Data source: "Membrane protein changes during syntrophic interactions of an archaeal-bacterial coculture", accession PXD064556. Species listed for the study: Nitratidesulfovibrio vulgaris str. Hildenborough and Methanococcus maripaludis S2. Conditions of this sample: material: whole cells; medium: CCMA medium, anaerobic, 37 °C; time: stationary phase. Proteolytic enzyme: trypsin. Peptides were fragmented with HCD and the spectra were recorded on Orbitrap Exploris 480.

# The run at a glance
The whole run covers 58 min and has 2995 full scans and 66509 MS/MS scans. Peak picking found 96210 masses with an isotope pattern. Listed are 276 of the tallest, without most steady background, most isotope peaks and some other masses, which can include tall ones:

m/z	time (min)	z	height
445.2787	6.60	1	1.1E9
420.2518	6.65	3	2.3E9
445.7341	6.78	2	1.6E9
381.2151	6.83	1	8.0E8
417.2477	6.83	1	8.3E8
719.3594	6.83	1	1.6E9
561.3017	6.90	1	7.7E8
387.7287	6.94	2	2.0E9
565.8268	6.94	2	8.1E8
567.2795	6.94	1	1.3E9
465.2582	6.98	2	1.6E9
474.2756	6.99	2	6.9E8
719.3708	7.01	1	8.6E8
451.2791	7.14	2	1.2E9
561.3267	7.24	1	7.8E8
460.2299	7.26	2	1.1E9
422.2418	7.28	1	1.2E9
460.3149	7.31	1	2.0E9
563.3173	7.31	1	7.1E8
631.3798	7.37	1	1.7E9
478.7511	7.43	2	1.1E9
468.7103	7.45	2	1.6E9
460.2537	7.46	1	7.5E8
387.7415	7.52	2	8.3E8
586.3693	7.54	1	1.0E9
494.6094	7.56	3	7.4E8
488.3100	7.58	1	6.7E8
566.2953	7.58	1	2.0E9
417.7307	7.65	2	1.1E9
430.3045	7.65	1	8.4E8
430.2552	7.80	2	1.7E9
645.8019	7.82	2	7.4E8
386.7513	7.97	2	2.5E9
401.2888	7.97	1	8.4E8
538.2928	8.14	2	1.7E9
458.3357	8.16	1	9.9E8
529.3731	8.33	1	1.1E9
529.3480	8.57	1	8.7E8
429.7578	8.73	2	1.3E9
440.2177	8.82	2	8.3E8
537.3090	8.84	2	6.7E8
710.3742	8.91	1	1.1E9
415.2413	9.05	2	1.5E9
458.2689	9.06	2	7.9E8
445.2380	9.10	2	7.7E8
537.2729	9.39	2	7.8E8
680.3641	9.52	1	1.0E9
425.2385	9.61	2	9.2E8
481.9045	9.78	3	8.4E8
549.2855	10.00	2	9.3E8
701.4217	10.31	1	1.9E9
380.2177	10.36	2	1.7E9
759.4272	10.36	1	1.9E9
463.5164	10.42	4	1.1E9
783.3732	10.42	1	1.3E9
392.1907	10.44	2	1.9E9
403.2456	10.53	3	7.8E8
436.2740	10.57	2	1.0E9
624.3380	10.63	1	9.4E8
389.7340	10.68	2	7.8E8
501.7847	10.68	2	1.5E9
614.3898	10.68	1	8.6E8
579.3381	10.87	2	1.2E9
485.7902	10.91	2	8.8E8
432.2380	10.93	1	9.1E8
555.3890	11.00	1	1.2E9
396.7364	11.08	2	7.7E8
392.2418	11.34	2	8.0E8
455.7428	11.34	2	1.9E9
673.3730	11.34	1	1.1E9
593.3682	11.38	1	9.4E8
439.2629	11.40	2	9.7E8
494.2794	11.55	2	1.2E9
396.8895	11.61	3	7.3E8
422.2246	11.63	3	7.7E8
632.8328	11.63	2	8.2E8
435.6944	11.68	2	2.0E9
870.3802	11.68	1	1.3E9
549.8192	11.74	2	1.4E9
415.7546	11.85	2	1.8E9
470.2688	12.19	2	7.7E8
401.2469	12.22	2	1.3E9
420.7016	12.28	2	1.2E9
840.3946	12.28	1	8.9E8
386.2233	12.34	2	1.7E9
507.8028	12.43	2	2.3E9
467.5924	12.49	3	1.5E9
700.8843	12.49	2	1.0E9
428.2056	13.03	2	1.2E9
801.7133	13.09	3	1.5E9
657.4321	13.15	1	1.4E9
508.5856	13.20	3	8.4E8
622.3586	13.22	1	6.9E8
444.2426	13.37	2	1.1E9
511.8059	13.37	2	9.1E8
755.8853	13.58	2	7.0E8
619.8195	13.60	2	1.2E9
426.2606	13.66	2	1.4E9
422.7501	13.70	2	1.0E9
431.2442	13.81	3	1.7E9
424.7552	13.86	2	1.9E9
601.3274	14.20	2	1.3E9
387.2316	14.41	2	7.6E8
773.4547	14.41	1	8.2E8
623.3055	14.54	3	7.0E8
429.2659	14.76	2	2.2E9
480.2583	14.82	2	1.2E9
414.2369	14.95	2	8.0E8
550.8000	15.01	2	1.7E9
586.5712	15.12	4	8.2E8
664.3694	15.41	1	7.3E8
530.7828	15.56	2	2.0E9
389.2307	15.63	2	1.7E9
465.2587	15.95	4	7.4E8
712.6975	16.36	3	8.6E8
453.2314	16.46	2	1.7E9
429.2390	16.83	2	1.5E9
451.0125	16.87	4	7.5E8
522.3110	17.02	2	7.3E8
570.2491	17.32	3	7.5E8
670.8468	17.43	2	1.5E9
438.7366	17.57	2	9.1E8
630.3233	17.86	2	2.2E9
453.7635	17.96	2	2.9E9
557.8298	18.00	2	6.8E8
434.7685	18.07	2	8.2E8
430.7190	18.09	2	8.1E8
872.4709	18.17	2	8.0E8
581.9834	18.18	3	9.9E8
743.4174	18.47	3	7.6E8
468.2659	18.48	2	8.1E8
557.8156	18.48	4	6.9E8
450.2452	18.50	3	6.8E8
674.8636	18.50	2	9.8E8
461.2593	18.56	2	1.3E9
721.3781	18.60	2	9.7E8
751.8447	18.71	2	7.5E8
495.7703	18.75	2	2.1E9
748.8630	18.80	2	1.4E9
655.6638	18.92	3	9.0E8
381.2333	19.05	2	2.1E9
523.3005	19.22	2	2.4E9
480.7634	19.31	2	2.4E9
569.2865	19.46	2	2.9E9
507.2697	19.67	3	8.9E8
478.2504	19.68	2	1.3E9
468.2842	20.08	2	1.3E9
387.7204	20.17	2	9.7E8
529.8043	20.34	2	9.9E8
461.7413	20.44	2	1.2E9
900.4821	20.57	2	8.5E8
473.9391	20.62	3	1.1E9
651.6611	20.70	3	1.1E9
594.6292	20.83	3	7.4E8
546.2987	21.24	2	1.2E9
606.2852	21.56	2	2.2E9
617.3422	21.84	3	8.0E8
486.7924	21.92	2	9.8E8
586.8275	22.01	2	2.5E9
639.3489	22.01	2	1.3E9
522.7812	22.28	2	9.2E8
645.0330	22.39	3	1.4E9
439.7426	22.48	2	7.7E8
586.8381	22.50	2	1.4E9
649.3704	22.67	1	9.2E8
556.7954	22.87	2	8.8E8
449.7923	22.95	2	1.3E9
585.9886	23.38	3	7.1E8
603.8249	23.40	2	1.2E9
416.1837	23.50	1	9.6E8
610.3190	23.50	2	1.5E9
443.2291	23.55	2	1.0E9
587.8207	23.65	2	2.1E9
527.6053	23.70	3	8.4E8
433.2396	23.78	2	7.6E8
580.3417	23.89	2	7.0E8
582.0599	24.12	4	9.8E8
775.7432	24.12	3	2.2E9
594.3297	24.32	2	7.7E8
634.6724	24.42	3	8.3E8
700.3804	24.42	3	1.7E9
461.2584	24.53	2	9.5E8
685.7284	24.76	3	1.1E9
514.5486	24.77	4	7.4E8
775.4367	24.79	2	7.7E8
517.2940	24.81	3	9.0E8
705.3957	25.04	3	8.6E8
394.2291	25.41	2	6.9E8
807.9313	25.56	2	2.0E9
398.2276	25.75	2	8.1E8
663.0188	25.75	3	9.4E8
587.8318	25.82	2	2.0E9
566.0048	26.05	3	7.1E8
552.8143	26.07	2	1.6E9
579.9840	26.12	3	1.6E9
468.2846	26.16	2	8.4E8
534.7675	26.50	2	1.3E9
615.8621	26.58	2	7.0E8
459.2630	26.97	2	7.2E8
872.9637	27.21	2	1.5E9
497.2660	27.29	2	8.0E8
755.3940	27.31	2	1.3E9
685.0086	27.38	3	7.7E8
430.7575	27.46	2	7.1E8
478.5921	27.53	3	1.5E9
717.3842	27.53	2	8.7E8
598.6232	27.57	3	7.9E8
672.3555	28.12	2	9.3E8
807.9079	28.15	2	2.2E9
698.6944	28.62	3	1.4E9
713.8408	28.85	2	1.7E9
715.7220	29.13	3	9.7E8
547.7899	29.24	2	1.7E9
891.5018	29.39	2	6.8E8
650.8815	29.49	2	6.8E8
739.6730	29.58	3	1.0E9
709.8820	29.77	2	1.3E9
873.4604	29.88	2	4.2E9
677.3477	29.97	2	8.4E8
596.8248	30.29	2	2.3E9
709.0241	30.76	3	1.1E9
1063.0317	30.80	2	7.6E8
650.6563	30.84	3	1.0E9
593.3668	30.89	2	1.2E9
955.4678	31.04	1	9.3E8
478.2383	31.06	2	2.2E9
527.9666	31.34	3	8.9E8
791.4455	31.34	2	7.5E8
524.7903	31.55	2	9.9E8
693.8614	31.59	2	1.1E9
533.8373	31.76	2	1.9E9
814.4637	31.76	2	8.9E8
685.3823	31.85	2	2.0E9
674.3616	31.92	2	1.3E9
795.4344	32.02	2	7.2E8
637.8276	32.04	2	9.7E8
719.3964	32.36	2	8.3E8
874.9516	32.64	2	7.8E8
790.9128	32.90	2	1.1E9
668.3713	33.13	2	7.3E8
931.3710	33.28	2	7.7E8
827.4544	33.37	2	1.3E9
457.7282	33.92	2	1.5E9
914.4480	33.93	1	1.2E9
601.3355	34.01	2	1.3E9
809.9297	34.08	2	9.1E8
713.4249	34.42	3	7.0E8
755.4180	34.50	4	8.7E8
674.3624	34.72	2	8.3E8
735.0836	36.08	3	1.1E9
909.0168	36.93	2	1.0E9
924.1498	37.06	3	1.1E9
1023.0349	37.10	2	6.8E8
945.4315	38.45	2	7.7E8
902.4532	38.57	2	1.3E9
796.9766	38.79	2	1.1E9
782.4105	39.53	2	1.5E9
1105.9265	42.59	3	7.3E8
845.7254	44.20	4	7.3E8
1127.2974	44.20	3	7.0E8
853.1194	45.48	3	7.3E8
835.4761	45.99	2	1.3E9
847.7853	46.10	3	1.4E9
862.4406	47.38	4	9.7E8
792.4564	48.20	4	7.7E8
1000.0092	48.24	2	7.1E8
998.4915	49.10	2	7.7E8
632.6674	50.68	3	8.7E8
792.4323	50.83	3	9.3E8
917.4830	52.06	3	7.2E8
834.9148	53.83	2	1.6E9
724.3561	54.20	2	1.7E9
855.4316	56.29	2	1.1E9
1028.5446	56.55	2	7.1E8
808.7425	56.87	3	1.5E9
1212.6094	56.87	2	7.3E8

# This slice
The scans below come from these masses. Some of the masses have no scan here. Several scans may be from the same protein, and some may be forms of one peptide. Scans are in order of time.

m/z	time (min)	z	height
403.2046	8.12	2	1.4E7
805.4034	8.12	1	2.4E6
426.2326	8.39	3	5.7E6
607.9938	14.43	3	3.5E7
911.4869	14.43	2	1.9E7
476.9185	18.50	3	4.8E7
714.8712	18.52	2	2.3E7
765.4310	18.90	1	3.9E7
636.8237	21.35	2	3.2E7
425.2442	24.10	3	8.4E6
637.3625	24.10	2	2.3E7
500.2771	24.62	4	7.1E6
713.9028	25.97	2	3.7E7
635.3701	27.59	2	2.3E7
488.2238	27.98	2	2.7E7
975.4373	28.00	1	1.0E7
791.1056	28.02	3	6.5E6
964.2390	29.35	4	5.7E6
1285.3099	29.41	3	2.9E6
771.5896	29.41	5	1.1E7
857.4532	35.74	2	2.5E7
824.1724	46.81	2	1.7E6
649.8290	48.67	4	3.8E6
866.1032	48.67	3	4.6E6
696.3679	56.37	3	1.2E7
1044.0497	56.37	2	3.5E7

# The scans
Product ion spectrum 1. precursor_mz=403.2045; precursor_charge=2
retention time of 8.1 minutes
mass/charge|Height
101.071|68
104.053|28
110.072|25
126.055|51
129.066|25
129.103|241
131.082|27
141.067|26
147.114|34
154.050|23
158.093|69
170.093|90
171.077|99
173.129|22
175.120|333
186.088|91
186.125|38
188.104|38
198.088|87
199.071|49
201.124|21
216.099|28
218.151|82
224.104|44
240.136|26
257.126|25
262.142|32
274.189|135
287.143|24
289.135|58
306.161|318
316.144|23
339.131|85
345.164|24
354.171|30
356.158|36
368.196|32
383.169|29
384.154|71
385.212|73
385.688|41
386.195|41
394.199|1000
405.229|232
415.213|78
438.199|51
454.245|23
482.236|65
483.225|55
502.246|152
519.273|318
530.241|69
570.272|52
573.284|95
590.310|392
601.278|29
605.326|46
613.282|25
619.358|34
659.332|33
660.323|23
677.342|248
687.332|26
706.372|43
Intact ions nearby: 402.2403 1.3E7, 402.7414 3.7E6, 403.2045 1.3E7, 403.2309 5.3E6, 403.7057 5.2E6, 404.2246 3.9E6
Annotation:
175.120  y1 +R
306.161  y2 +M
405.229  y3 +V
519.273  y4 +N
590.310  y5 +A
677.342  y6 +S
216.099  b2 +QS
158.093  y1-NH3
289.135  y2-NH3
502.246  y4-NH3
573.284  y5-NH3
287.143  y5-NH3++
659.332  y6-H2O
198.088  b2-H2O
199.071  b2-NH3
383.169  b4-H2O
384.154  b4-NH3
482.236  b5-H2O
483.225  b5-NH3
613.282  b6-H2O
101.071  a1
188.104  a2
394.199  precursor-H2O++
186.088  internal-AN
104.053  Imm-M
Proposed sequence: QSANVMR, probability 99%
Source protein: Tryptophan synthase beta chain (trpB-2, Q72EU8, Nitratidesulfovibrio vulgaris)

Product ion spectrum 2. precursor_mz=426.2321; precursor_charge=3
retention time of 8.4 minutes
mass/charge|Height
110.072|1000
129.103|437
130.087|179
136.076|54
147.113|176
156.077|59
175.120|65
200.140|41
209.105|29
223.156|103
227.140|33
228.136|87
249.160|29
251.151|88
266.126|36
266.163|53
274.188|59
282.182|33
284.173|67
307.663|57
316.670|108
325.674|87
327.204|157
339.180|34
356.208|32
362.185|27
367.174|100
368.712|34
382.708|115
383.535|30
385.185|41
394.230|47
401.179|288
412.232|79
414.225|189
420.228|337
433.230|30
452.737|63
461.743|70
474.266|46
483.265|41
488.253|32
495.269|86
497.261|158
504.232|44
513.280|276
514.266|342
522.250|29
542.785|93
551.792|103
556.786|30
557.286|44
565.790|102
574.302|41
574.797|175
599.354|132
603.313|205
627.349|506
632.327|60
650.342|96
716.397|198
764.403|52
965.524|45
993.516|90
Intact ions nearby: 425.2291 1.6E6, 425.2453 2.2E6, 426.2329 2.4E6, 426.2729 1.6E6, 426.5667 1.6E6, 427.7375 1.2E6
Annotation:
147.113  y1 +K
284.173  y2 +H
412.232  y4 +GA
513.280  y5 +T
650.342  y6 +H
325.674  y6++
401.179  b3 +RED
514.266  b4 +L
627.349  b5 +L
764.403  b6 +H
382.708  b6++
433.230  b7++ +T
461.743  b8++ +G
993.516  b9 +A
497.261  b9++
565.790  b10++ +H
129.103  y1-H2O
130.087  y1-NH3
266.163  y2-H2O
495.269  y5-H2O
632.327  y6-H2O
316.670  y6-H2O++
551.792  y10-H2O++
452.737  b8-H2O++
488.253  b9-H2O++
556.786  b10-H2O++
599.354  a5
965.524  a9
420.228  precursor-H2O+++
209.105  internal-AH
223.156  internal-LH-CO
251.151  internal-LH
266.126  internal-GAH
367.174  internal-HTGA
110.072  Imm-H
Proposed sequence: REDLLHTGAHK, probability 99%
Source protein: Tryptophan synthase beta chain (trpB-2, Q72EU8, Nitratidesulfovibrio vulgaris)

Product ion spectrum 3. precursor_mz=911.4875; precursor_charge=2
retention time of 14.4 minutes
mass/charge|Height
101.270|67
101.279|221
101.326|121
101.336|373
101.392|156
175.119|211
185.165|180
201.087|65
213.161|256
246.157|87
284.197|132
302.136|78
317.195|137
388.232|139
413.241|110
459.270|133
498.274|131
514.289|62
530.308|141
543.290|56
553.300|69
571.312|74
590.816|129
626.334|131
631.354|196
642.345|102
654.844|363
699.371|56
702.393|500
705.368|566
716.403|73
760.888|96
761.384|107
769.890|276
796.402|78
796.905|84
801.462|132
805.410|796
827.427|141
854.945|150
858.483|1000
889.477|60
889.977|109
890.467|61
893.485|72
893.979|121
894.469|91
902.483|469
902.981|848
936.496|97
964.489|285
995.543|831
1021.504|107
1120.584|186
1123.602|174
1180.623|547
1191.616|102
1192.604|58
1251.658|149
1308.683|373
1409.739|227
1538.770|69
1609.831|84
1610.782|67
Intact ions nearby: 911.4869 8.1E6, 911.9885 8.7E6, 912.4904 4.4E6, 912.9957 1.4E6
Annotation:
175.119  y1 +R
246.157  y2 +A
317.195  y3 +A
388.232  y4 +A
459.270  y5 +A
530.308  y6 +A
631.354  y7 +T
702.393  y8 +A
801.462  y9 +V
858.483  y10 +G
995.543  y11 +H
498.274  y11++
1123.602  y12 +Q
1180.623  y13 +G
590.816  y13++
1251.658  y14 +A
626.334  y14++
1308.683  y15 +G
654.844  y15++
1409.739  y16 +T
705.368  y16++
1538.770  y17 +E
769.890  y17++
805.410  y18++ +A
854.945  y19++ +V
213.161  b2 +LV
284.197  b3 +A
413.241  b4 +E
514.289  b5 +T
571.312  b6 +G
642.345  b7 +A
699.371  b8 +G
827.427  b9 +Q
964.489  b10 +H
1021.504  b11 +G
1120.584  b12 +V
1191.616  b13 +A
760.888  y17-H2O++
761.384  y17-NH3++
796.402  y18-H2O++
553.300  b6-H2O
185.165  a2
936.496  a10
902.483  precursor-H2O++
902.981  precursor-NH3++
201.087  internal-AE
302.136  internal-AET
796.905  y18-H2O++ isotope
Proposed sequence: LVAETGAGQHGVATAAAAAR, probability 99%
Source protein: Tryptophan synthase beta chain (trpB-2, Q72EU8, Nitratidesulfovibrio vulgaris)

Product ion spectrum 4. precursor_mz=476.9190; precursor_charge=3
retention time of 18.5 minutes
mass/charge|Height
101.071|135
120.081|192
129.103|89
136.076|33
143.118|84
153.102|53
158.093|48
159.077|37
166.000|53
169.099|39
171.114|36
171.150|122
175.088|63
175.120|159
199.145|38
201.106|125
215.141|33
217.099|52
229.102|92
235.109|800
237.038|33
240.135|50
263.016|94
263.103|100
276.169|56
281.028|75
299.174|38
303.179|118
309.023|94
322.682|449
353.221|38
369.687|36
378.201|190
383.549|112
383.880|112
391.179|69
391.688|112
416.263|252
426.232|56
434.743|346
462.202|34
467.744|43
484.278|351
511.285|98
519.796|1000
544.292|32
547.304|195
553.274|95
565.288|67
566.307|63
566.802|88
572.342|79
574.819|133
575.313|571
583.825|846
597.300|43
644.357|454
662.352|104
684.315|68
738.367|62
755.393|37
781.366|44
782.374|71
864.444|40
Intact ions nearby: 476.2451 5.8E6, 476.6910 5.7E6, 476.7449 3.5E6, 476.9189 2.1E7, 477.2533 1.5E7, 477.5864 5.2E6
Annotation:
175.120  y1 +R
755.393  y6
378.201  y6++
434.743  y7++ +I
484.278  y8++ +V
519.796  y9++ +A
583.825  y10++ +Q
263.103  b2 +DF
462.202  b4 +QA
158.093  y1-NH3
544.292  y4-NH3
738.367  y6-NH3
369.687  y6-NH3++
426.232  y7-NH3++
511.285  y9-NH3++
574.819  y10-H2O++
575.313  y10-NH3++
235.109  a2
143.118  internal-AV-CO
171.114  internal-AV
299.174  internal-QAV
101.071  Imm-Q
120.081  Imm-F
Proposed sequence: DFQAVIGHETRR, probability 99%
Source protein: Tryptophan synthase beta chain (trpB-2, Q72EU8, Nitratidesulfovibrio vulgaris)

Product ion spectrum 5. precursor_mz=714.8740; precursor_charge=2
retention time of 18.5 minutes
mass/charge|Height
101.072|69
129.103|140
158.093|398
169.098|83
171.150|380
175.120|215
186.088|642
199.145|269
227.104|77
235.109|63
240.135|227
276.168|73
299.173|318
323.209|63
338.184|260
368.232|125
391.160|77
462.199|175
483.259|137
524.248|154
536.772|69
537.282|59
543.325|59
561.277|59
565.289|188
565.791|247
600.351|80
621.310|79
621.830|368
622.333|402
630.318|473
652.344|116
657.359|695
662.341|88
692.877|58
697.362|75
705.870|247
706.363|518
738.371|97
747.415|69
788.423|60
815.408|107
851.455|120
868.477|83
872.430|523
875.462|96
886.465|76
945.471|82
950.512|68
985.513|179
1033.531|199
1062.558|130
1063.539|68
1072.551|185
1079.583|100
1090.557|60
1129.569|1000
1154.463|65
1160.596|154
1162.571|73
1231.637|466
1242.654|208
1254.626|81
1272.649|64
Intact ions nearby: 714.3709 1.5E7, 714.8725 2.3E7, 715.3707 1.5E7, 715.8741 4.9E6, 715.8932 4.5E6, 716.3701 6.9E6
Annotation:
175.120  y1 +R
338.184  y2 +Y
524.248  y4 +GE
652.344  y5 +K
815.408  y6 +Y
872.430  y7 +G
985.513  y8 +L
1072.551  y9 +S
536.772  y9++
1129.569  y10 +G
565.289  y10++
1242.654  y11 +I
621.830  y11++
186.088  b2 +NA
299.173  b3 +I
1090.557  b11
158.093  a2
1062.558  a11
565.791  y10++ isotope
622.333  y11++ isotope
Proposed sequence: NAIGSLGYKGEYR selected as M+1, probability 90%
Source protein: Arginine decarboxylase (speA, Q72F01, Nitratidesulfovibrio vulgaris)

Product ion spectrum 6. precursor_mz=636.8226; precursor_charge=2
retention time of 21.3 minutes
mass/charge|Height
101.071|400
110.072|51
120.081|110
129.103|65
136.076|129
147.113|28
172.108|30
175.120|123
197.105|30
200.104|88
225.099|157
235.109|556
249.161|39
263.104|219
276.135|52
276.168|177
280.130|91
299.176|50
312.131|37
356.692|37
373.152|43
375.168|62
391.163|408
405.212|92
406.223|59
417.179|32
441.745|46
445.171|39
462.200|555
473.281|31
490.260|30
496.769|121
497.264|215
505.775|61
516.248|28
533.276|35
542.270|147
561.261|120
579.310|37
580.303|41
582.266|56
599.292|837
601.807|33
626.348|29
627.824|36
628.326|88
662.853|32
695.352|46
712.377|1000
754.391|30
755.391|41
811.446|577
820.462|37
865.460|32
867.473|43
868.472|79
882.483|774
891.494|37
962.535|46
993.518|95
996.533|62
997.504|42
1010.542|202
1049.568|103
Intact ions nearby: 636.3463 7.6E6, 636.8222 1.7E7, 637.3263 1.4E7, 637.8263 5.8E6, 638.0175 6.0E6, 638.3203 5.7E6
Compared with scan 4, this peptide measures about 156.10 Da lighter. Recurring here: scan 4's b2, b4 and y1. Shifted by that mass, divided by the ion's charge: scan 4's y6 to 599.292 (y5 here), y7++ to 356.692 (y6++ here), y8++ to 406.223 (y7++ here), y9++ to 441.745 (y8++ here), y10++ to 505.775 (y9++ here).
Annotation:
175.120  y1 +R
276.168  y2 +T
405.212  y3 +E
542.270  y4 +H
599.292  y5 +G
712.377  y6 +I
356.692  y6++
811.446  y7 +V
406.223  y7++
882.483  y8 +A
441.745  y8++
1010.542  y9 +Q
505.775  y9++
579.310  y10++ +F
263.104  b2 +DF
391.163  b3 +Q
462.200  b4 +A
582.266  y5-NH3
695.352  y6-NH3
865.460  y8-NH3
993.518  y9-NH3
496.769  y9-H2O++
497.264  y9-NH3++
373.152  b3-H2O
445.171  b4-NH3
235.109  a2
627.824  precursor-H2O++
172.108  internal-QA-CO
200.104  internal-QA
276.135  internal-FQ
101.071  Imm-Q
110.072  Imm-H
120.081  Imm-F
Proposed sequence: DFQAVIGHETR, probability 99%
Source protein: Tryptophan synthase beta chain (trpB-2, Q72EU8, Nitratidesulfovibrio vulgaris)
Likely also present: SHSAAGAVIDFAK, charge 2, m/z 637.33; its peaks: y1 147.113, b2 225.099, b3 312.131, y8 820.462, y9 891.494, y10 962.535, y11 1049.568

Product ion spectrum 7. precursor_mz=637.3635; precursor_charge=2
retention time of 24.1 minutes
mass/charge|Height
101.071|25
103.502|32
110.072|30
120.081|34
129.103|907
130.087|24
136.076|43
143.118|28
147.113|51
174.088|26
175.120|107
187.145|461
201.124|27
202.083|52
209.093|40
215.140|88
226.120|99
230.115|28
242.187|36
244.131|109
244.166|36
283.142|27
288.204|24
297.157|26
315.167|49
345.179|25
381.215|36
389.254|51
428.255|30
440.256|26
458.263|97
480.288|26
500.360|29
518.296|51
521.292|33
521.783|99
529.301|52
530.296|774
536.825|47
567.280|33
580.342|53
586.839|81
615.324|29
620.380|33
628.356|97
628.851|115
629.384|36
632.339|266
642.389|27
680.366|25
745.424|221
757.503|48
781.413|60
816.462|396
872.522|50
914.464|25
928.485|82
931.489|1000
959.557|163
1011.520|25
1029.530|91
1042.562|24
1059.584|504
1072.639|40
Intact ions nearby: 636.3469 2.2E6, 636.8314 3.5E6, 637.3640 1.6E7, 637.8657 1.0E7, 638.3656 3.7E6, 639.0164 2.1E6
Annotation:
175.120  y1 +R
288.204  y2 +L
389.254  y3 +T
518.296  y4 +E
632.339  y5 +N
745.424  y6 +I
816.462  y7 +A
931.489  y8 +D
1059.584  y9 +K
530.296  y9++
586.839  y10++ +L
215.140  b2 +TL
458.263  b4 +KD
529.301  b5 +A
642.389  b6 +I
914.464  y8-NH3
1042.562  y9-NH3
521.292  y9-H2O++
521.783  y9-NH3++
440.256  b4-H2O
187.145  a2
628.356  precursor-H2O++
628.851  precursor-NH3++
242.187  internal-LK
315.167  internal-KDA
428.255  internal-LKDA
Proposed sequence: TLKDAINETLR, probability 99%
Source protein: Tryptophan synthase beta chain (trpB-2, Q72EU8, Nitratidesulfovibrio vulgaris)
Likely also present: DKTFTIADYAK, charge 2, m/z 636.83; its peaks: y1 147.113, b2 244.131, b3 345.179, y3 381.215, y5 567.280, y6 680.366, y7 781.413, y8 928.485, y9 1029.530

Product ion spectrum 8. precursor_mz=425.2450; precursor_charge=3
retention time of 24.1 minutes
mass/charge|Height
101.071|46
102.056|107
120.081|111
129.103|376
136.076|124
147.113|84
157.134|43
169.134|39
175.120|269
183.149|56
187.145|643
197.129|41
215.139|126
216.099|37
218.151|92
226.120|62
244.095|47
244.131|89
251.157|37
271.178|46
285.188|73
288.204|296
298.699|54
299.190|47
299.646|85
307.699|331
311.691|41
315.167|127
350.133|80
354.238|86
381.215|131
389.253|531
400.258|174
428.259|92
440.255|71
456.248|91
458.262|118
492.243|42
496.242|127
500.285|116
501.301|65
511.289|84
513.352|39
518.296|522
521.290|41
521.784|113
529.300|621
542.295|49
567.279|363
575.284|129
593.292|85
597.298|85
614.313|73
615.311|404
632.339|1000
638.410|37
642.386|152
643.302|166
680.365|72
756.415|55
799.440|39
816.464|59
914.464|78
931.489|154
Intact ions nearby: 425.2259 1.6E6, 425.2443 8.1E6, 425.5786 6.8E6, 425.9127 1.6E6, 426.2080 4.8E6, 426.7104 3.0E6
The same neutral mass as scan 7, in a different charge state and at about the same time. The peaks in common include that scan's b6, y1, y2, y3, y4, y5, y7 and y8.
Annotation:
175.120  y1 +R
288.204  y2 +L
389.253  y3 +T
518.296  y4 +E
632.339  y5 +N
816.464  y7 +AI
931.489  y8 +D
215.139  b2 +TL
458.262  b4 +KD
529.300  b5 +A
642.386  b6 +I
271.178  y2-NH3
500.285  y4-H2O
615.311  y5-NH3
799.440  y7-NH3
914.464  y8-NH3
521.290  y9-H2O++
521.784  y9-NH3++
197.129  b2-H2O
440.255  b4-H2O
511.289  b5-H2O
187.145  a2
501.301  a5
216.099  internal-NE-CO
244.095  internal-NE
315.167  internal-KDA
102.056  Imm-E
Proposed sequence: TLKDAINETLR, probability 99%
Source protein: Tryptophan synthase beta chain (trpB-2, Q72EU8, Nitratidesulfovibrio vulgaris)
Likely also present: DKTFTIADYAK, charge 3, m/z 424.89; its peaks: y1 147.113, y2 218.151, b2 244.131, y3 381.215, y4 496.242, y5 567.279, b5 593.292, y6 680.365

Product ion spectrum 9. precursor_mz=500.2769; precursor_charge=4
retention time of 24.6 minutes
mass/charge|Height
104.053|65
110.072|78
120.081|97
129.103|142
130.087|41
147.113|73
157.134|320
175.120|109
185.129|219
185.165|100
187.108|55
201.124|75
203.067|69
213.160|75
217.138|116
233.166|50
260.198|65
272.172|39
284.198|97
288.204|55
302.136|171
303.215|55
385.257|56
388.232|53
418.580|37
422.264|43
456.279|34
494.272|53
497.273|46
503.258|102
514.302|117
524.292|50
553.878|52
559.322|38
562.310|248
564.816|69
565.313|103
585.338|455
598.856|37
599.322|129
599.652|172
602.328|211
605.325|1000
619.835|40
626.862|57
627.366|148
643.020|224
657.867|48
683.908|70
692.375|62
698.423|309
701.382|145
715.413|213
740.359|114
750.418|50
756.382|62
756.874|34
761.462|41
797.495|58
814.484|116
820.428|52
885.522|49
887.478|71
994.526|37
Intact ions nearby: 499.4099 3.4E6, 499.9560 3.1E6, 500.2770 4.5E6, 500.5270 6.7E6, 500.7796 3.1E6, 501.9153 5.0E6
Annotation:
175.120  y1 +R
303.215  y2 +K
422.264  y7++
750.418  y12++
524.292  y13+++ +A
562.310  y14+++ +N
605.325  y15+++ +E
643.020  y16+++ +L
185.129  b2 +AL
157.134  a2
Proposed sequence: ALENAERELEALRAEKR, probability 95%
Source protein: Methyl-accepting chemotaxis protein (DVU_0170, Q72FP3, Nitratidesulfovibrio vulgaris)

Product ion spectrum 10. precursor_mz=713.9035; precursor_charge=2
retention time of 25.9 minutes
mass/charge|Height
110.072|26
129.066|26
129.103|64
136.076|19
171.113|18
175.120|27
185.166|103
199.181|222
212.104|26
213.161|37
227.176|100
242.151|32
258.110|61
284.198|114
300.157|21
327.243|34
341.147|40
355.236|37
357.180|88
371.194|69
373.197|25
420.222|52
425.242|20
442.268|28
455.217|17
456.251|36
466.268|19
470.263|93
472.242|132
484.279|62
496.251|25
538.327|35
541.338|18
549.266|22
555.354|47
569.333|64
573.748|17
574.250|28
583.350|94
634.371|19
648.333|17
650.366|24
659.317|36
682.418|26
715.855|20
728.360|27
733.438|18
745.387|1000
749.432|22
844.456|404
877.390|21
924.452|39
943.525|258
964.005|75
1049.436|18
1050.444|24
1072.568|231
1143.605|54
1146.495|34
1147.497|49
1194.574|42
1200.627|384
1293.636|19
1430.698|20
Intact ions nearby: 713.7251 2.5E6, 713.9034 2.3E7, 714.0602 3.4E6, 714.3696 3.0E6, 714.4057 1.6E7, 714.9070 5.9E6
Annotation:
175.120  y1 +R
420.222  y4 +SGT
549.266  y5 +E
648.333  y6 +V
745.387  y7 +P
373.197  y7++
844.456  y8 +V
943.525  y9 +V
1072.568  y10 +E
1143.605  y11 +A
1200.627  y12 +G
227.176  b2 +LL
284.198  b3 +G
355.236  b4 +A
484.279  b5 +E
583.350  b6 +V
682.418  b7 +V
728.360  y7-NH3
466.268  b5-H2O
199.181  a2
327.243  a4
555.354  a6
129.066  internal-GA
242.151  internal-LGA
258.110  internal-GAE
300.157  internal-AEV
357.180  internal-GAEV
371.194  internal-LGAE
425.242  internal-EVVP
Proposed sequence: LLGAEVVPVESGTR, probability 99%
Source protein: Tryptophan synthase beta chain (trpB-2, Q72EU8, Nitratidesulfovibrio vulgaris)
Likely also present: LGDKVHVLEPGDSMYFSSR, charge 3, m/z 713.02; its peaks: b2 171.113, y4 496.251, b6 650.366, y5 659.317, b7 749.432, y7 877.390, y9 1049.436, y10 1146.495

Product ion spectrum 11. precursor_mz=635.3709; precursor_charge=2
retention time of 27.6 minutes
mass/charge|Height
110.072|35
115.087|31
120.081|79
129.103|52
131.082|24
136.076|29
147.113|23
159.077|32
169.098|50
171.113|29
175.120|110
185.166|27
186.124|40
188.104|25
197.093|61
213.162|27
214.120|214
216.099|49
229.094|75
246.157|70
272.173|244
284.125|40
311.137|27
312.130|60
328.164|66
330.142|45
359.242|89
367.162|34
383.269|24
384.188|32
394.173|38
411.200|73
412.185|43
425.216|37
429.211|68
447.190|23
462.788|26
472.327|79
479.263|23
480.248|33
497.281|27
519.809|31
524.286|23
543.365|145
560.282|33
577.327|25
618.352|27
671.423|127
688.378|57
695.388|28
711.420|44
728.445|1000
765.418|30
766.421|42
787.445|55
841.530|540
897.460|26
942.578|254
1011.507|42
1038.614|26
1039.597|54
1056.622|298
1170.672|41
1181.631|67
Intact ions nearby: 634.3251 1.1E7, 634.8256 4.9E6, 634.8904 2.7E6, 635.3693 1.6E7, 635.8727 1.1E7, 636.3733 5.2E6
Annotation:
175.120  y1 +R
246.157  y2 +A
359.242  y3 +L
472.327  y4 +L
543.365  y5 +A
671.423  y6 +Q
728.445  y7 +G
841.530  y8 +L
942.578  y9 +T
1056.622  y10 +N
1170.672  y11 +N
214.120  b2 +VN
328.164  b3 +N
429.211  b4 +T
711.420  y7-NH3
462.788  y9-H2O++
1038.614  y10-H2O
1039.597  y10-NH3
519.809  y10-H2O++
577.327  y11-NH3++
197.093  b2-NH3
311.137  b3-NH3
411.200  b4-H2O
412.185  b4-NH3
524.286  b5-H2O
186.124  a2
171.113  internal-LG
188.104  internal-NT-CO
216.099  internal-NT
229.094  internal-NN
312.130  internal-NNT-H2O
330.142  internal-NNT
Proposed sequence: VNNTLGQALLAR, probability 99%
Source protein: Tryptophan synthase beta chain (trpB-2, Q72EU8, Nitratidesulfovibrio vulgaris)

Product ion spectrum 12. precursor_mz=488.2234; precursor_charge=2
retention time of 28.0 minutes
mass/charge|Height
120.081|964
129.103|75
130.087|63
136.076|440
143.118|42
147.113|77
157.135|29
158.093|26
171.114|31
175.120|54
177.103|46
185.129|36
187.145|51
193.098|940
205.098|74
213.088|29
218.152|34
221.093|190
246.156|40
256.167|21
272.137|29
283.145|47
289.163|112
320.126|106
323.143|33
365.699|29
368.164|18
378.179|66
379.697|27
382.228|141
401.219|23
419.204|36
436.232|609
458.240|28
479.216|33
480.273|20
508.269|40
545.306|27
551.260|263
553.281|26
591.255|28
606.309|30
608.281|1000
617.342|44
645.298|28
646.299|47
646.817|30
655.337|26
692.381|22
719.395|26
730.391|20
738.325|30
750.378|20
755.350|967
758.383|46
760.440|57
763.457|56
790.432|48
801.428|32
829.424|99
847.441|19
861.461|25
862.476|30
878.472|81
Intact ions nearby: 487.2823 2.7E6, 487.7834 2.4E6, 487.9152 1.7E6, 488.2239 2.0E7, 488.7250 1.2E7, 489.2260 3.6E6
Annotation:
175.120  y1 +R
289.163  y3 +GG
436.232  y4 +F
551.260  y5 +D
608.281  y6 +G
755.350  y7 +F
378.179  y7++
221.093  b2 +GY
368.164  b3 +F
158.093  y1-NH3
272.137  y3-NH3
419.204  y4-NH3
591.255  y6-NH3
738.325  y7-NH3
193.098  a2
479.216  precursor-H2O++
177.103  internal-FG-CO
205.098  internal-FG
320.126  internal-FGD
120.081  Imm-F
136.076  Imm-Y
Proposed sequence: GYFGDFGGR, probability 99%
Source protein: Tryptophan synthase beta chain (trpB-2, Q72EU8, Nitratidesulfovibrio vulgaris)

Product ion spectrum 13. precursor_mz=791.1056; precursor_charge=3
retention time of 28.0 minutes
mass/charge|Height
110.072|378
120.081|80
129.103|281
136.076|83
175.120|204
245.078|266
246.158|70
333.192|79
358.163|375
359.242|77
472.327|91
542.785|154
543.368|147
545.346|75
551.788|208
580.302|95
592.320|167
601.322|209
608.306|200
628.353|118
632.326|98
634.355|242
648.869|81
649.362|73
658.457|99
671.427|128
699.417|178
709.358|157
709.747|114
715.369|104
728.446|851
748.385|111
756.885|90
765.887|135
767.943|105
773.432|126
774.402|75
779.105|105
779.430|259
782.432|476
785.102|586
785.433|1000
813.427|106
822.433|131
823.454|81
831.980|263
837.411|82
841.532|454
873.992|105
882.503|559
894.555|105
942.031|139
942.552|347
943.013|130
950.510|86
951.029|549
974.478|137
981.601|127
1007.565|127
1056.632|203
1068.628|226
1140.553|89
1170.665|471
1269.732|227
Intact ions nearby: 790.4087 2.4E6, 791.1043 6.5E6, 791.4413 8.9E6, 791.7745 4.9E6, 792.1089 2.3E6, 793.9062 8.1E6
Against scan 11, the neutral mass is about 1101.57 Da heavier. Recurring here: that scan's y3, y4, y5, y6, y7, y8, y10 and y11.
Annotation:
175.120  y1 +R
246.158  y2 +A
359.242  y3 +L
472.327  y4 +L
543.368  y5 +A
671.427  y6 +Q
728.446  y7 +G
841.532  y8 +L
1056.632  y10 +NT
1170.665  y11 +N
1269.732  y12 +V
699.417  y13++ +K
767.943  y14++ +H
831.980  y16++ +GA
882.503  y17++ +T
951.029  y18++ +H
1007.565  y19++ +L
709.747  y20+++ +L
245.078  b2 +ED
358.163  b3 +L
608.306  b5 +LH
709.358  b6 +T
837.411  b8 +GA
974.478  b9 +H
551.788  b10++ +K
601.322  b11++ +V
715.369  b13++ +NN
765.887  b14++ +T
822.433  b15++ +L
873.992  y17-NH3++
942.031  y18-H2O++
542.785  b10-H2O++
592.320  b11-H2O++
756.885  b14-H2O++
813.427  b15-H2O++
785.102  precursor-H2O+++
785.433  precursor-NH3+++
110.072  Imm-H
Proposed sequence: EDLLHTGAHKVNNTLGQALLAR, probability 99%
Source protein: Tryptophan synthase beta chain (trpB-2, Q72EU8, Nitratidesulfovibrio vulgaris)

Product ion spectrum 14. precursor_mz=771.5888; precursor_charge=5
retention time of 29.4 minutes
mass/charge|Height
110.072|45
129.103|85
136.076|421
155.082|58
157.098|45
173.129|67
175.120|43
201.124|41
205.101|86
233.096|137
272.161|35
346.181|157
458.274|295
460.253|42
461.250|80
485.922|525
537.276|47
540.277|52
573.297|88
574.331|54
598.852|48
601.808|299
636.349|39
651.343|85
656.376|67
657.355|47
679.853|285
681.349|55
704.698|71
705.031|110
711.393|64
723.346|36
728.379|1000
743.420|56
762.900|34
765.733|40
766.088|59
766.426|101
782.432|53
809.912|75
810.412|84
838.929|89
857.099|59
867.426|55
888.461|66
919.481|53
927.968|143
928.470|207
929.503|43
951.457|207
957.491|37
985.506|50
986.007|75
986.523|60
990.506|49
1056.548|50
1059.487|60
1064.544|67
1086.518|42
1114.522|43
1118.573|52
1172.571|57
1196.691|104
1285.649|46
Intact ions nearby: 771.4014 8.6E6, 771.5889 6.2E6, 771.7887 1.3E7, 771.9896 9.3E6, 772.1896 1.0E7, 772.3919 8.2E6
Annotation:
175.120  y1 +R
461.250  y5
574.331  y6 +L
711.393  y7 +H
782.432  y8 +A
460.253  y9++ +H
573.297  y11++ +PE
601.808  y12++ +G
651.343  y13++ +V
679.853  y14++ +G
728.379  y15++ +P
485.922  y15+++
809.912  y16++ +Y
540.277  y16+++
867.426  y17++ +D
857.099  y26+++
233.096  b2 +TM
346.181  b3 +L
1059.487  b10
1172.571  b11 +I
1285.649  b12 +L
205.101  a2
129.103  internal-GV-CO
155.082  internal-PG
157.098  internal-GV
110.072  Imm-H
136.076  Imm-Y
810.412  y16++ isotope
Proposed sequence: TMLLQDGDGQILPSHSVSAGLDYPGVGPEHAHLGATGR, probability 90%
Source protein: Tryptophan synthase beta chain (trpB-2, Q72EU8, Nitratidesulfovibrio vulgaris)

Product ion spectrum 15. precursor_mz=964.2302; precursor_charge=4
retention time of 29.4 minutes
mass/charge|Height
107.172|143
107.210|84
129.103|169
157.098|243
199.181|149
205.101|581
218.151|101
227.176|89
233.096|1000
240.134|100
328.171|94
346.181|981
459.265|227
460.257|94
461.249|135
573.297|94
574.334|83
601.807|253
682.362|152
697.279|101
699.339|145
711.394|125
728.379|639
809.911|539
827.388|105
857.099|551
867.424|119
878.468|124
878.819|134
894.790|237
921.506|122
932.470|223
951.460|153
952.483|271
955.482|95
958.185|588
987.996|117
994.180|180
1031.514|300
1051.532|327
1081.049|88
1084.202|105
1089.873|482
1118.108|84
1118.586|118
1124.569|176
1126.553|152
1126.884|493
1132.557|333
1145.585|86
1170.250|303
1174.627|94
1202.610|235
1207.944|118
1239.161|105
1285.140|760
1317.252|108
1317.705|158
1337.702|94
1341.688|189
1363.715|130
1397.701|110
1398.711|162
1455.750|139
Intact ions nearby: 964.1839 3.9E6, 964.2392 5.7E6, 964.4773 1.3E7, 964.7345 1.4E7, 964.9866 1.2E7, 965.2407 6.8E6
The same neutral mass as scan 14, in a different charge state and at about the same time. The peaks in common include that scan's y6, y7, y11++, y12++, y15++, y16++, y17++ and y26+++.
Annotation:
461.249  y5
574.334  y6 +L
711.394  y7 +H
1145.585  y11
573.297  y11++
1202.610  y12 +G
601.807  y12++
1455.750  y15 +PGV
728.379  y15++
809.911  y16++ +Y
867.424  y17++ +D
952.483  y19++ +GL
987.996  y20++ +A
1031.514  y21++ +S
1081.049  y22++ +V
1124.569  y23++ +S
1285.140  y26++ +PSH
857.099  y26+++
1341.688  y27++ +L
894.790  y27+++
994.180  y30+++ +GQI
1051.532  y32+++ +GD
1089.873  y33+++ +D
1132.557  y34+++ +Q
1170.250  y35+++ +L
1207.944  y36+++ +L
233.096  b2 +TM
346.181  b3 +L
459.265  b4 +L
328.171  b3-H2O
205.101  a2
129.103  internal-GV-CO
157.098  internal-GV
199.181  internal-LL-CO
227.176  internal-LL
Proposed sequence: TMLLQDGDGQILPSHSVSAGLDYPGVGPEHAHLGATGR, probability 99%
Source protein: Tryptophan synthase beta chain (trpB-2, Q72EU8, Nitratidesulfovibrio vulgaris)

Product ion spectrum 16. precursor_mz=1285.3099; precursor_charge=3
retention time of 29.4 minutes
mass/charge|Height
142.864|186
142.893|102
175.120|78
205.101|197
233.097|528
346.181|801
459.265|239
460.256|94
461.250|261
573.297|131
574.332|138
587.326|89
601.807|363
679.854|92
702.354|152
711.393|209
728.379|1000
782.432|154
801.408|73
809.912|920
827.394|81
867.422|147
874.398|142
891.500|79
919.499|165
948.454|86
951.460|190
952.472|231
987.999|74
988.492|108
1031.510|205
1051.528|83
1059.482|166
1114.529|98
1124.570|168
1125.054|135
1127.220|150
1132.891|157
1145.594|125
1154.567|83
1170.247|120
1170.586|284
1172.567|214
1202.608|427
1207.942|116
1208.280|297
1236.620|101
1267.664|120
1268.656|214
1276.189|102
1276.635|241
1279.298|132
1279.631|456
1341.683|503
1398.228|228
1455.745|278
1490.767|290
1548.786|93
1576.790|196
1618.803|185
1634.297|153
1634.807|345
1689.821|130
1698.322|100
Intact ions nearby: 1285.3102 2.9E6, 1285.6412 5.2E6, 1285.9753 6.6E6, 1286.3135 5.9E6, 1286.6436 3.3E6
Same neutral mass as scan 14, at another charge and at about the same time. Shared peaks include scan 14's y7, y8, y11++, y12++, y14++, y15++, y16++ and y17++.
Annotation:
175.120  y1 +R
461.250  y5
574.332  y6 +L
711.393  y7 +H
782.432  y8 +A
919.499  y9 +H
1145.594  y11 +PE
573.297  y11++
1202.608  y12 +G
601.807  y12++
679.854  y14++ +GV
1455.745  y15 +P
728.379  y15++
1618.803  y16 +Y
809.912  y16++
867.422  y17++ +D
952.472  y19++ +GL
987.999  y20++ +A
1031.510  y21++ +S
1124.570  y23++ +SV
1236.620  y25++ +SH
1341.683  y27++ +LP
1398.228  y28++ +I
1490.767  y30++ +GQ
1576.790  y32++ +GD
1634.297  y33++ +D
1698.322  y34++ +Q
1170.247  y35+++ +L
1207.942  y36+++ +L
233.097  b2 +TM
346.181  b3 +L
459.265  b4 +L
587.326  b5 +Q
702.354  b6 +D
874.398  b8 +GD
1059.482  b10 +GQ
1172.567  b11 +I
801.408  y16-NH3++
1276.635  y26-NH3++
1689.821  y34-NH3++
1154.567  b11-H2O
205.101  a2
1279.298  precursor-H2O+++
1279.631  precursor-NH3+++
1170.586  y35+++ isotope
1208.280  y36+++ isotope
1634.807  y33++ isotope
Proposed sequence: TMLLQDGDGQILPSHSVSAGLDYPGVGPEHAHLGATGR, probability 98%
Source protein: Tryptophan synthase beta chain (trpB-2, Q72EU8, Nitratidesulfovibrio vulgaris)

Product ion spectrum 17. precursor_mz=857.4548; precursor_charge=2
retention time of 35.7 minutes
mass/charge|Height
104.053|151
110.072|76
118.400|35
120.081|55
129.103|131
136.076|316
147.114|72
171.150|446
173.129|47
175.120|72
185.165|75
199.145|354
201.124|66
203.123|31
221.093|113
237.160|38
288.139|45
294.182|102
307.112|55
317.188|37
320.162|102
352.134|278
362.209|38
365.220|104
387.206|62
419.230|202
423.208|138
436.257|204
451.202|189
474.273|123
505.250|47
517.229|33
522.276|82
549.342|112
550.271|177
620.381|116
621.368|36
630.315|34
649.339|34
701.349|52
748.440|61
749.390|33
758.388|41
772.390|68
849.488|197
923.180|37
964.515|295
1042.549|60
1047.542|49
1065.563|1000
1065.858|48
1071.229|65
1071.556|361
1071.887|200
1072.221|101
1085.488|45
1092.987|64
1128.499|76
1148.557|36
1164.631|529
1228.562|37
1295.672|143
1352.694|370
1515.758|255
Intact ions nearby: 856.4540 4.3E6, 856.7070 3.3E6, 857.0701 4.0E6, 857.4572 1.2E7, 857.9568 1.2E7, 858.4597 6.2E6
Annotation:
147.114  y1 +K
294.182  y2 +F
365.220  y3 +A
436.257  y4 +A
549.342  y5 +L
620.381  y6 +A
748.440  y7 +Q
849.488  y8 +T
964.515  y9 +D
1065.563  y10 +T
1164.631  y11 +V
1295.672  y12 +M
1352.694  y13 +G
1515.758  y14 +Y
758.388  y14++
199.145  b2 +VV
362.209  b3 +Y
419.230  b4 +G
550.271  b5 +M
649.339  b6 +V
129.103  y1-H2O
171.150  a2
522.276  a5
173.129  internal-VT-CO
201.124  internal-VT
221.093  internal-YG
288.139  internal-GMV
320.162  internal-VYG
352.134  internal-YGM
451.202  internal-VYGM
104.053  Imm-M
120.081  Imm-F
136.076  Imm-Y
Proposed sequence: VVYGMVTDTQALAAFK, probability 99%
Source protein: Tryptophan synthase beta chain (trpB-2, Q72EU8, Nitratidesulfovibrio vulgaris)

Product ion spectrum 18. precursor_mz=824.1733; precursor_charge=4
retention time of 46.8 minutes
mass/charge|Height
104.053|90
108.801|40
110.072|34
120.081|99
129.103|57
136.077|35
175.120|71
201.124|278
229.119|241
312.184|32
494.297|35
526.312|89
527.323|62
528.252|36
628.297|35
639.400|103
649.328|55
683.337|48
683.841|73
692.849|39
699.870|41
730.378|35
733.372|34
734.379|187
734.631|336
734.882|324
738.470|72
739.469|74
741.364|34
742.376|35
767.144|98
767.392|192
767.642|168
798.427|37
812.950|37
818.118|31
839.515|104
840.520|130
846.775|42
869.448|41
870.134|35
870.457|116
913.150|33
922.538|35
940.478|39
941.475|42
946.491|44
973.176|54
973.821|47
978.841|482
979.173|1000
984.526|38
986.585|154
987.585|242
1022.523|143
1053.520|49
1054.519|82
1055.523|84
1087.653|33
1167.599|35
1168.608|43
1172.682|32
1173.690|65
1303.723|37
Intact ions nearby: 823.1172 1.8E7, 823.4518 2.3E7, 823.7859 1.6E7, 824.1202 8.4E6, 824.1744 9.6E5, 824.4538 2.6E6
Annotation:
175.120  y1 +R
699.870  y12++
812.950  y14++ +LL
984.526  y17++ +LDD
946.491  y24+++
978.841  y25+++ +P
734.379  y25++++
1022.523  y26+++ +M
767.144  y26++++
229.119  b2 +DI
201.124  a2
104.053  Imm-M
110.072  Imm-H
120.081  Imm-F
734.631  y25++++ isotope
734.882  y25++++ 2nd isotope
767.392  y26++++ isotope
767.642  y26++++ 2nd isotope
979.173  y25+++ isotope
Proposed sequence: DIMPTQAFRHELDDLLHNFAGRETPLTR, probability 90%
Source protein: Tryptophan synthase beta chain (trpB-2, Q72EU8, Nitratidesulfovibrio vulgaris)
Likely also present: SMTGHLLGAAGGLESVFTVLTLHR, charge 3, m/z 823.12; its peaks: y4 526.312, y5 639.400, y6 738.470, y7 839.515, y8 986.585, b12 1053.520, y10 1172.682

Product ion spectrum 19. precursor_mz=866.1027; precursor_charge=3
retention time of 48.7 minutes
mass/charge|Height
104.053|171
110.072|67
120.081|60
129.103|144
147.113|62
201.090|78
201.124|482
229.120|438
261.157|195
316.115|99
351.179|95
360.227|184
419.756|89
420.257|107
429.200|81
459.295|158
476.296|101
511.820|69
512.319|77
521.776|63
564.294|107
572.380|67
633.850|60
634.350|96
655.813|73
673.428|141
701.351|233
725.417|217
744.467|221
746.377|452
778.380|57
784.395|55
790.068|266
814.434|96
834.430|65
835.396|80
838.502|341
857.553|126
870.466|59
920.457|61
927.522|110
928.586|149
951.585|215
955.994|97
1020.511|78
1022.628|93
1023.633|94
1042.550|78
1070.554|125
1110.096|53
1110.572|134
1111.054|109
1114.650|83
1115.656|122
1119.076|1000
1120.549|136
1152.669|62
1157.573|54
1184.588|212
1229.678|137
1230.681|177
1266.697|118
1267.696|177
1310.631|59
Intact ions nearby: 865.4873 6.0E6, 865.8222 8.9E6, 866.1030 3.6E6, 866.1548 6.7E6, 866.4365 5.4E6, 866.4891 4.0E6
Compared with scan 18, this peptide measures about 697.38 Da lighter. The peaks in common include that scan's b2. Shifted by that mass, divided by the ion's charge: that scan's y12++ to 351.179 (y6++ here), y26+++ to 790.068 (y20+++ here).
Annotation:
564.294  y5
701.351  y6 +H
351.179  y6++
814.434  y7 +L
927.522  y8 +L
1042.550  y9 +D
521.776  y9++
1157.573  y10 +D
920.457  y15++
955.994  y16++ +A
1070.554  y18++ +TQ
1119.076  y19++ +P
1184.588  y20++ +M
790.068  y20+++
229.120  b2 +DI
835.396  b14++
1110.572  y19-NH3++
201.124  a2
104.053  Imm-M
110.072  Imm-H
120.081  Imm-F
Proposed sequence: DIMPTQAFRHELDDLLHNFAGR, probability 99%
Source protein: Tryptophan synthase beta chain (trpB-2, Q72EU8, Nitratidesulfovibrio vulgaris)
Likely also present: MQRPLVIIAEDVDGEALATLVVNK, charge 3, m/z 865.48; its peaks: y1 147.113, y2 261.157, y3 360.227, y4 459.295, y5 572.380, y6 673.428, b6 725.417, y7 744.467, b7 838.502, y8 857.553, y9 928.586, b8 951.585, b9 1022.628, y11 1114.650, y12 1229.678, b11 1266.697

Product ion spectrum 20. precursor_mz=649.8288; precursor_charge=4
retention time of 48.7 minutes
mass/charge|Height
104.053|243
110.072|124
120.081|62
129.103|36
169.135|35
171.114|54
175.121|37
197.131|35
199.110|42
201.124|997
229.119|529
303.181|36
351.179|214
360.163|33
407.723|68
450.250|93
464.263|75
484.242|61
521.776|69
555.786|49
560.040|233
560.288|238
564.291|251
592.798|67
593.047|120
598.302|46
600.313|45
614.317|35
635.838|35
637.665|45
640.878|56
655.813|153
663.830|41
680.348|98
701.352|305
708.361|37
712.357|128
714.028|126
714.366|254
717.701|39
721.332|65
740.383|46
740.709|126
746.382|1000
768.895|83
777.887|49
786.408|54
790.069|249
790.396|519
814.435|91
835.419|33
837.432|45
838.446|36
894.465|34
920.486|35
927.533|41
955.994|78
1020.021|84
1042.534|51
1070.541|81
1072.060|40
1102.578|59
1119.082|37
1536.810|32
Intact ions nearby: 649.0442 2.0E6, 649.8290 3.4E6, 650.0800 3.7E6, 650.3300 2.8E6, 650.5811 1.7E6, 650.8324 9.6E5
The same neutral mass as scan 19, in a different charge state and at about the same time. Shared peaks include that scan's y7, y8, y9, y9++, y16++, y18++, y19++ and y20+++.
Annotation:
175.121  y1 +R
303.181  y3 +AG
450.250  y4 +F
564.291  y5 +N
701.352  y6 +H
351.179  y6++
814.435  y7 +L
407.723  y7++
927.533  y8 +L
464.263  y8++
1042.534  y9 +D
521.776  y9++
635.838  y11++ +LD
768.895  y13++ +HE
920.486  y15++ +FR
955.994  y16++ +A
637.665  y16+++
1020.021  y17++ +Q
680.348  y17+++
1070.541  y18++ +T
714.028  y18+++
1119.082  y19++ +P
746.382  y19+++
560.040  y19++++
790.069  y20+++ +M
592.798  y20++++
229.119  b2 +DI
360.163  b3 +M
663.830  b11++
777.887  b13++ +LD
201.124  a2
171.114  internal-PT-CO
199.110  internal-PT
104.053  Imm-M
110.072  Imm-H
120.081  Imm-F
560.288  y19++++ isotope
593.047  y20++++ isotope
714.366  y18+++ isotope
Proposed sequence: DIMPTQAFRHELDDLLHNFAGR, probability 99%
Source protein: Tryptophan synthase beta chain (trpB-2, Q72EU8, Nitratidesulfovibrio vulgaris)

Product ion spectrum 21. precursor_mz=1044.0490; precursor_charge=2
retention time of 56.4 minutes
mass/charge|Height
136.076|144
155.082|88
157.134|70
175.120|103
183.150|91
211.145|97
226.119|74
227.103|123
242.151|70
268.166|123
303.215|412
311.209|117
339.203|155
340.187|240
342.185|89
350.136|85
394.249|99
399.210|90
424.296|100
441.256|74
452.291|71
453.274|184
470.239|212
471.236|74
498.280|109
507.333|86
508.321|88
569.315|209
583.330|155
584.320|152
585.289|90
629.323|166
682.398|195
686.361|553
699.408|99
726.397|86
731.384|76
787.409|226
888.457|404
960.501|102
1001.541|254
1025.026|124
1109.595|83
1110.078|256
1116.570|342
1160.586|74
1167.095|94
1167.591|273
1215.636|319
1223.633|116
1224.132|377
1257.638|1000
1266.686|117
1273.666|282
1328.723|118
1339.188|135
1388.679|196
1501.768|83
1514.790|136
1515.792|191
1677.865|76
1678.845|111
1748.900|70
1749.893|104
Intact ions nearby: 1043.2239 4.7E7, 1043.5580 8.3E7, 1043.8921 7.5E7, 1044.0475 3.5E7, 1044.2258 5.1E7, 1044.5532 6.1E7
Annotation:
175.120  y1 +R
1160.586  y10
1257.638  y11 +P
629.323  y11++
1388.679  y12 +M
1501.768  y13 +L
699.408  b6
Proposed sequence: FVPELLMPPLMEIEAAMR, probability 90%
Source protein: Tryptophan synthase beta chain (trpB-2, Q72EU8, Nitratidesulfovibrio vulgaris)
Likely also present: IAGPLMVIDGIEGIAYGEIVDITTPNGDKR, charge 3, m/z 1043.22; its peaks: b3 242.151, y2 303.215, b4 339.203, b5 452.291, b6 583.330, b7 682.398, y6 686.361, y7 787.409, y8 888.457, y9 1001.541, y10 1116.570, y11 1215.636, b13 1266.686, y12 1328.723, y14 1514.790

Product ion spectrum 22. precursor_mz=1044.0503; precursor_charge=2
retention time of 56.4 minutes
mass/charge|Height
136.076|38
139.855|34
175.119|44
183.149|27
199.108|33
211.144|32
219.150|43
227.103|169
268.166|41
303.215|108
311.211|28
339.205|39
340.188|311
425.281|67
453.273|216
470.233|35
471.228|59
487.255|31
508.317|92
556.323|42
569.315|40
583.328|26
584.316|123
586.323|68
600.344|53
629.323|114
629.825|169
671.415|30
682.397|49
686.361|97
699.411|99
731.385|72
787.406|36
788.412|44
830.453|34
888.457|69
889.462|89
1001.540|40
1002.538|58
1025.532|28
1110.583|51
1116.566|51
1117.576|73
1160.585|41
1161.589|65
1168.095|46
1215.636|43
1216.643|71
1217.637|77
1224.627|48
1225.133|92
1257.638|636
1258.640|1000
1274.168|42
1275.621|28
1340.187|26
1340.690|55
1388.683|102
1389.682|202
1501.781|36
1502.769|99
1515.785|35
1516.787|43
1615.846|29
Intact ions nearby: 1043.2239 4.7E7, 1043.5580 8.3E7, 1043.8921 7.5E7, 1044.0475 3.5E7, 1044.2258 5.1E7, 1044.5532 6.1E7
The same precursor as scan 21 and at about the same time. The peaks in common include that scan's b6, y1, y10, y11, y11++ and y12.
Annotation:
175.119  y1 +R
1160.585  y10
1257.638  y11 +P
629.323  y11++
1388.683  y12 +M
586.323  b5
699.411  b6 +L
830.453  b7 +M
219.150  a2
671.415  a6
340.188  internal-PEL
453.273  internal-PELL
471.228  internal-PLME
584.316  internal-PELLM
629.825  y11++ isotope
Proposed sequence: FVPELLMPPLMEIEAAMR, probability 90%
Source protein: Tryptophan synthase beta chain (trpB-2, Q72EU8, Nitratidesulfovibrio vulgaris)
Likely also present: IAGPLMVIDGIEGIAYGEIVDITTPNGDKR, charge 3, m/z 1043.22; its peaks: y2 303.215, b4 339.205, b6 583.328, b7 682.397, y6 686.361, y7 787.406, y8 888.457, y9 1001.540, y10 1116.566, y11 1215.636

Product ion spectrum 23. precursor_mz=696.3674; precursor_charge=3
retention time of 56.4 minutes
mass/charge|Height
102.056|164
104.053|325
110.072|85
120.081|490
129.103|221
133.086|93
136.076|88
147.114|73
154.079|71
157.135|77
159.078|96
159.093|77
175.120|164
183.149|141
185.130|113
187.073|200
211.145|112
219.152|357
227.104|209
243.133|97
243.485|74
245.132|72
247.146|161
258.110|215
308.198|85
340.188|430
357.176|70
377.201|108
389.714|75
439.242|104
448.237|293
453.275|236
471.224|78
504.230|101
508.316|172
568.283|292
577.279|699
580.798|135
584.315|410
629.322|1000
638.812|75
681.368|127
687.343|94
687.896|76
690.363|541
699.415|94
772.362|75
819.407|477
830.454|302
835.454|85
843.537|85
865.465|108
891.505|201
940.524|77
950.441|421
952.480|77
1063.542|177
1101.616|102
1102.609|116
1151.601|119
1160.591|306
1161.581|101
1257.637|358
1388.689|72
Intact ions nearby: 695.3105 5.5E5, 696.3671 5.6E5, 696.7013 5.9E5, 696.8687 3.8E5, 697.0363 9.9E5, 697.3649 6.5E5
The same neutral mass as scan 21, at another charge and at about the same time. Recurring here: scan 21's b6, y1, y10, y11, y11++ and y12.
Annotation:
175.120  y1 +R
377.201  y3 +AM
448.237  y4 +A
577.279  y5 +E
690.363  y6 +I
819.407  y7 +E
950.441  y8 +M
1063.542  y9 +L
1160.591  y10 +P
580.798  y10++
1257.637  y11 +P
629.322  y11++
1388.689  y12 +M
247.146  b2 +FV
699.415  b6
830.454  b7 +M
219.152  a2
183.149  internal-PL-CO
211.145  internal-PL
227.104  internal-PE
243.133  internal-EL
245.132  internal-LM
308.198  internal-PPL
340.188  internal-PEL
439.242  internal-LMPP
453.275  internal-PELL
568.283  internal-PPLME
584.315  internal-PELLM
681.368  internal-PELLMP
102.056  Imm-E
104.053  Imm-M
120.081  Imm-F
Proposed sequence: FVPELLMPPLMEIEAAMR, probability 99%
Source protein: Tryptophan synthase beta chain (trpB-2, Q72EU8, Nitratidesulfovibrio vulgaris)

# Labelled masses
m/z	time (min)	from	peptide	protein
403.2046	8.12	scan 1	QSANVMR	trpB-2
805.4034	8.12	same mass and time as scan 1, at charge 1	QSANVMR	trpB-2
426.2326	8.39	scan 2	REDLLHTGAHK	trpB-2
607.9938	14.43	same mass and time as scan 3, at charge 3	LVAETGAGQHGVATAAAAAR	trpB-2
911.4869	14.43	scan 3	LVAETGAGQHGVATAAAAAR	trpB-2
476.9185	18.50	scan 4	DFQAVIGHETRR	trpB-2
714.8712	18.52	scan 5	NAIGSLGYKGEYR selected as M+1	speA
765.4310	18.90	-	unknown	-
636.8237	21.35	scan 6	DFQAVIGHETR	trpB-2
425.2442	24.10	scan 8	TLKDAINETLR	trpB-2
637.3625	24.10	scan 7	TLKDAINETLR	trpB-2
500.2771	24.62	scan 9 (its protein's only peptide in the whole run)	ALENAERELEALRAEKR	Methyl-accepting chemotaxis protein (Q72FP3) (rests on one peptide)
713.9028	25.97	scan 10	LLGAEVVPVESGTR	trpB-2
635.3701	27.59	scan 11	VNNTLGQALLAR	trpB-2
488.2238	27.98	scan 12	GYFGDFGGR	trpB-2
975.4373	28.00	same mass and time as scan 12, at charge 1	GYFGDFGGR	trpB-2
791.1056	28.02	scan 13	EDLLHTGAHKVNNTLGQALLAR	trpB-2
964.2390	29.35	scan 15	TMLLQDGDGQILPSHSVSAGLDYPGVGPEHAHLGATGR	trpB-2
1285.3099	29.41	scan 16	TMLLQDGDGQILPSHSVSAGLDYPGVGPEHAHLGATGR	trpB-2
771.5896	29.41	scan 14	TMLLQDGDGQILPSHSVSAGLDYPGVGPEHAHLGATGR	trpB-2
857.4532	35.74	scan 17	VVYGMVTDTQALAAFK	trpB-2
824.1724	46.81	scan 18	DIMPTQAFRHELDDLLHNFAGRETPLTR	trpB-2
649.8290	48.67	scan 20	DIMPTQAFRHELDDLLHNFAGR	trpB-2
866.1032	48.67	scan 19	DIMPTQAFRHELDDLLHNFAGR	trpB-2
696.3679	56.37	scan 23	FVPELLMPPLMEIEAAMR	trpB-2
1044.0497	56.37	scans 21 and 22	FVPELLMPPLMEIEAAMR	trpB-2

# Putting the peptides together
- Scans 1, 2, 3, 4, 6, 7, 8, 10, 11, 12, 13, 14, 15, 16, 17, 18, 19, 20, 21, 22 and 23: 15 peptides of Tryptophan synthase beta chain (trpB-2, Q72EU8, Nitratidesulfovibrio vulgaris). These scans cover residues 4-58, 74-96, 103-122, 139-145, 148-172, 200-211 and 281-334 of its 395 residues.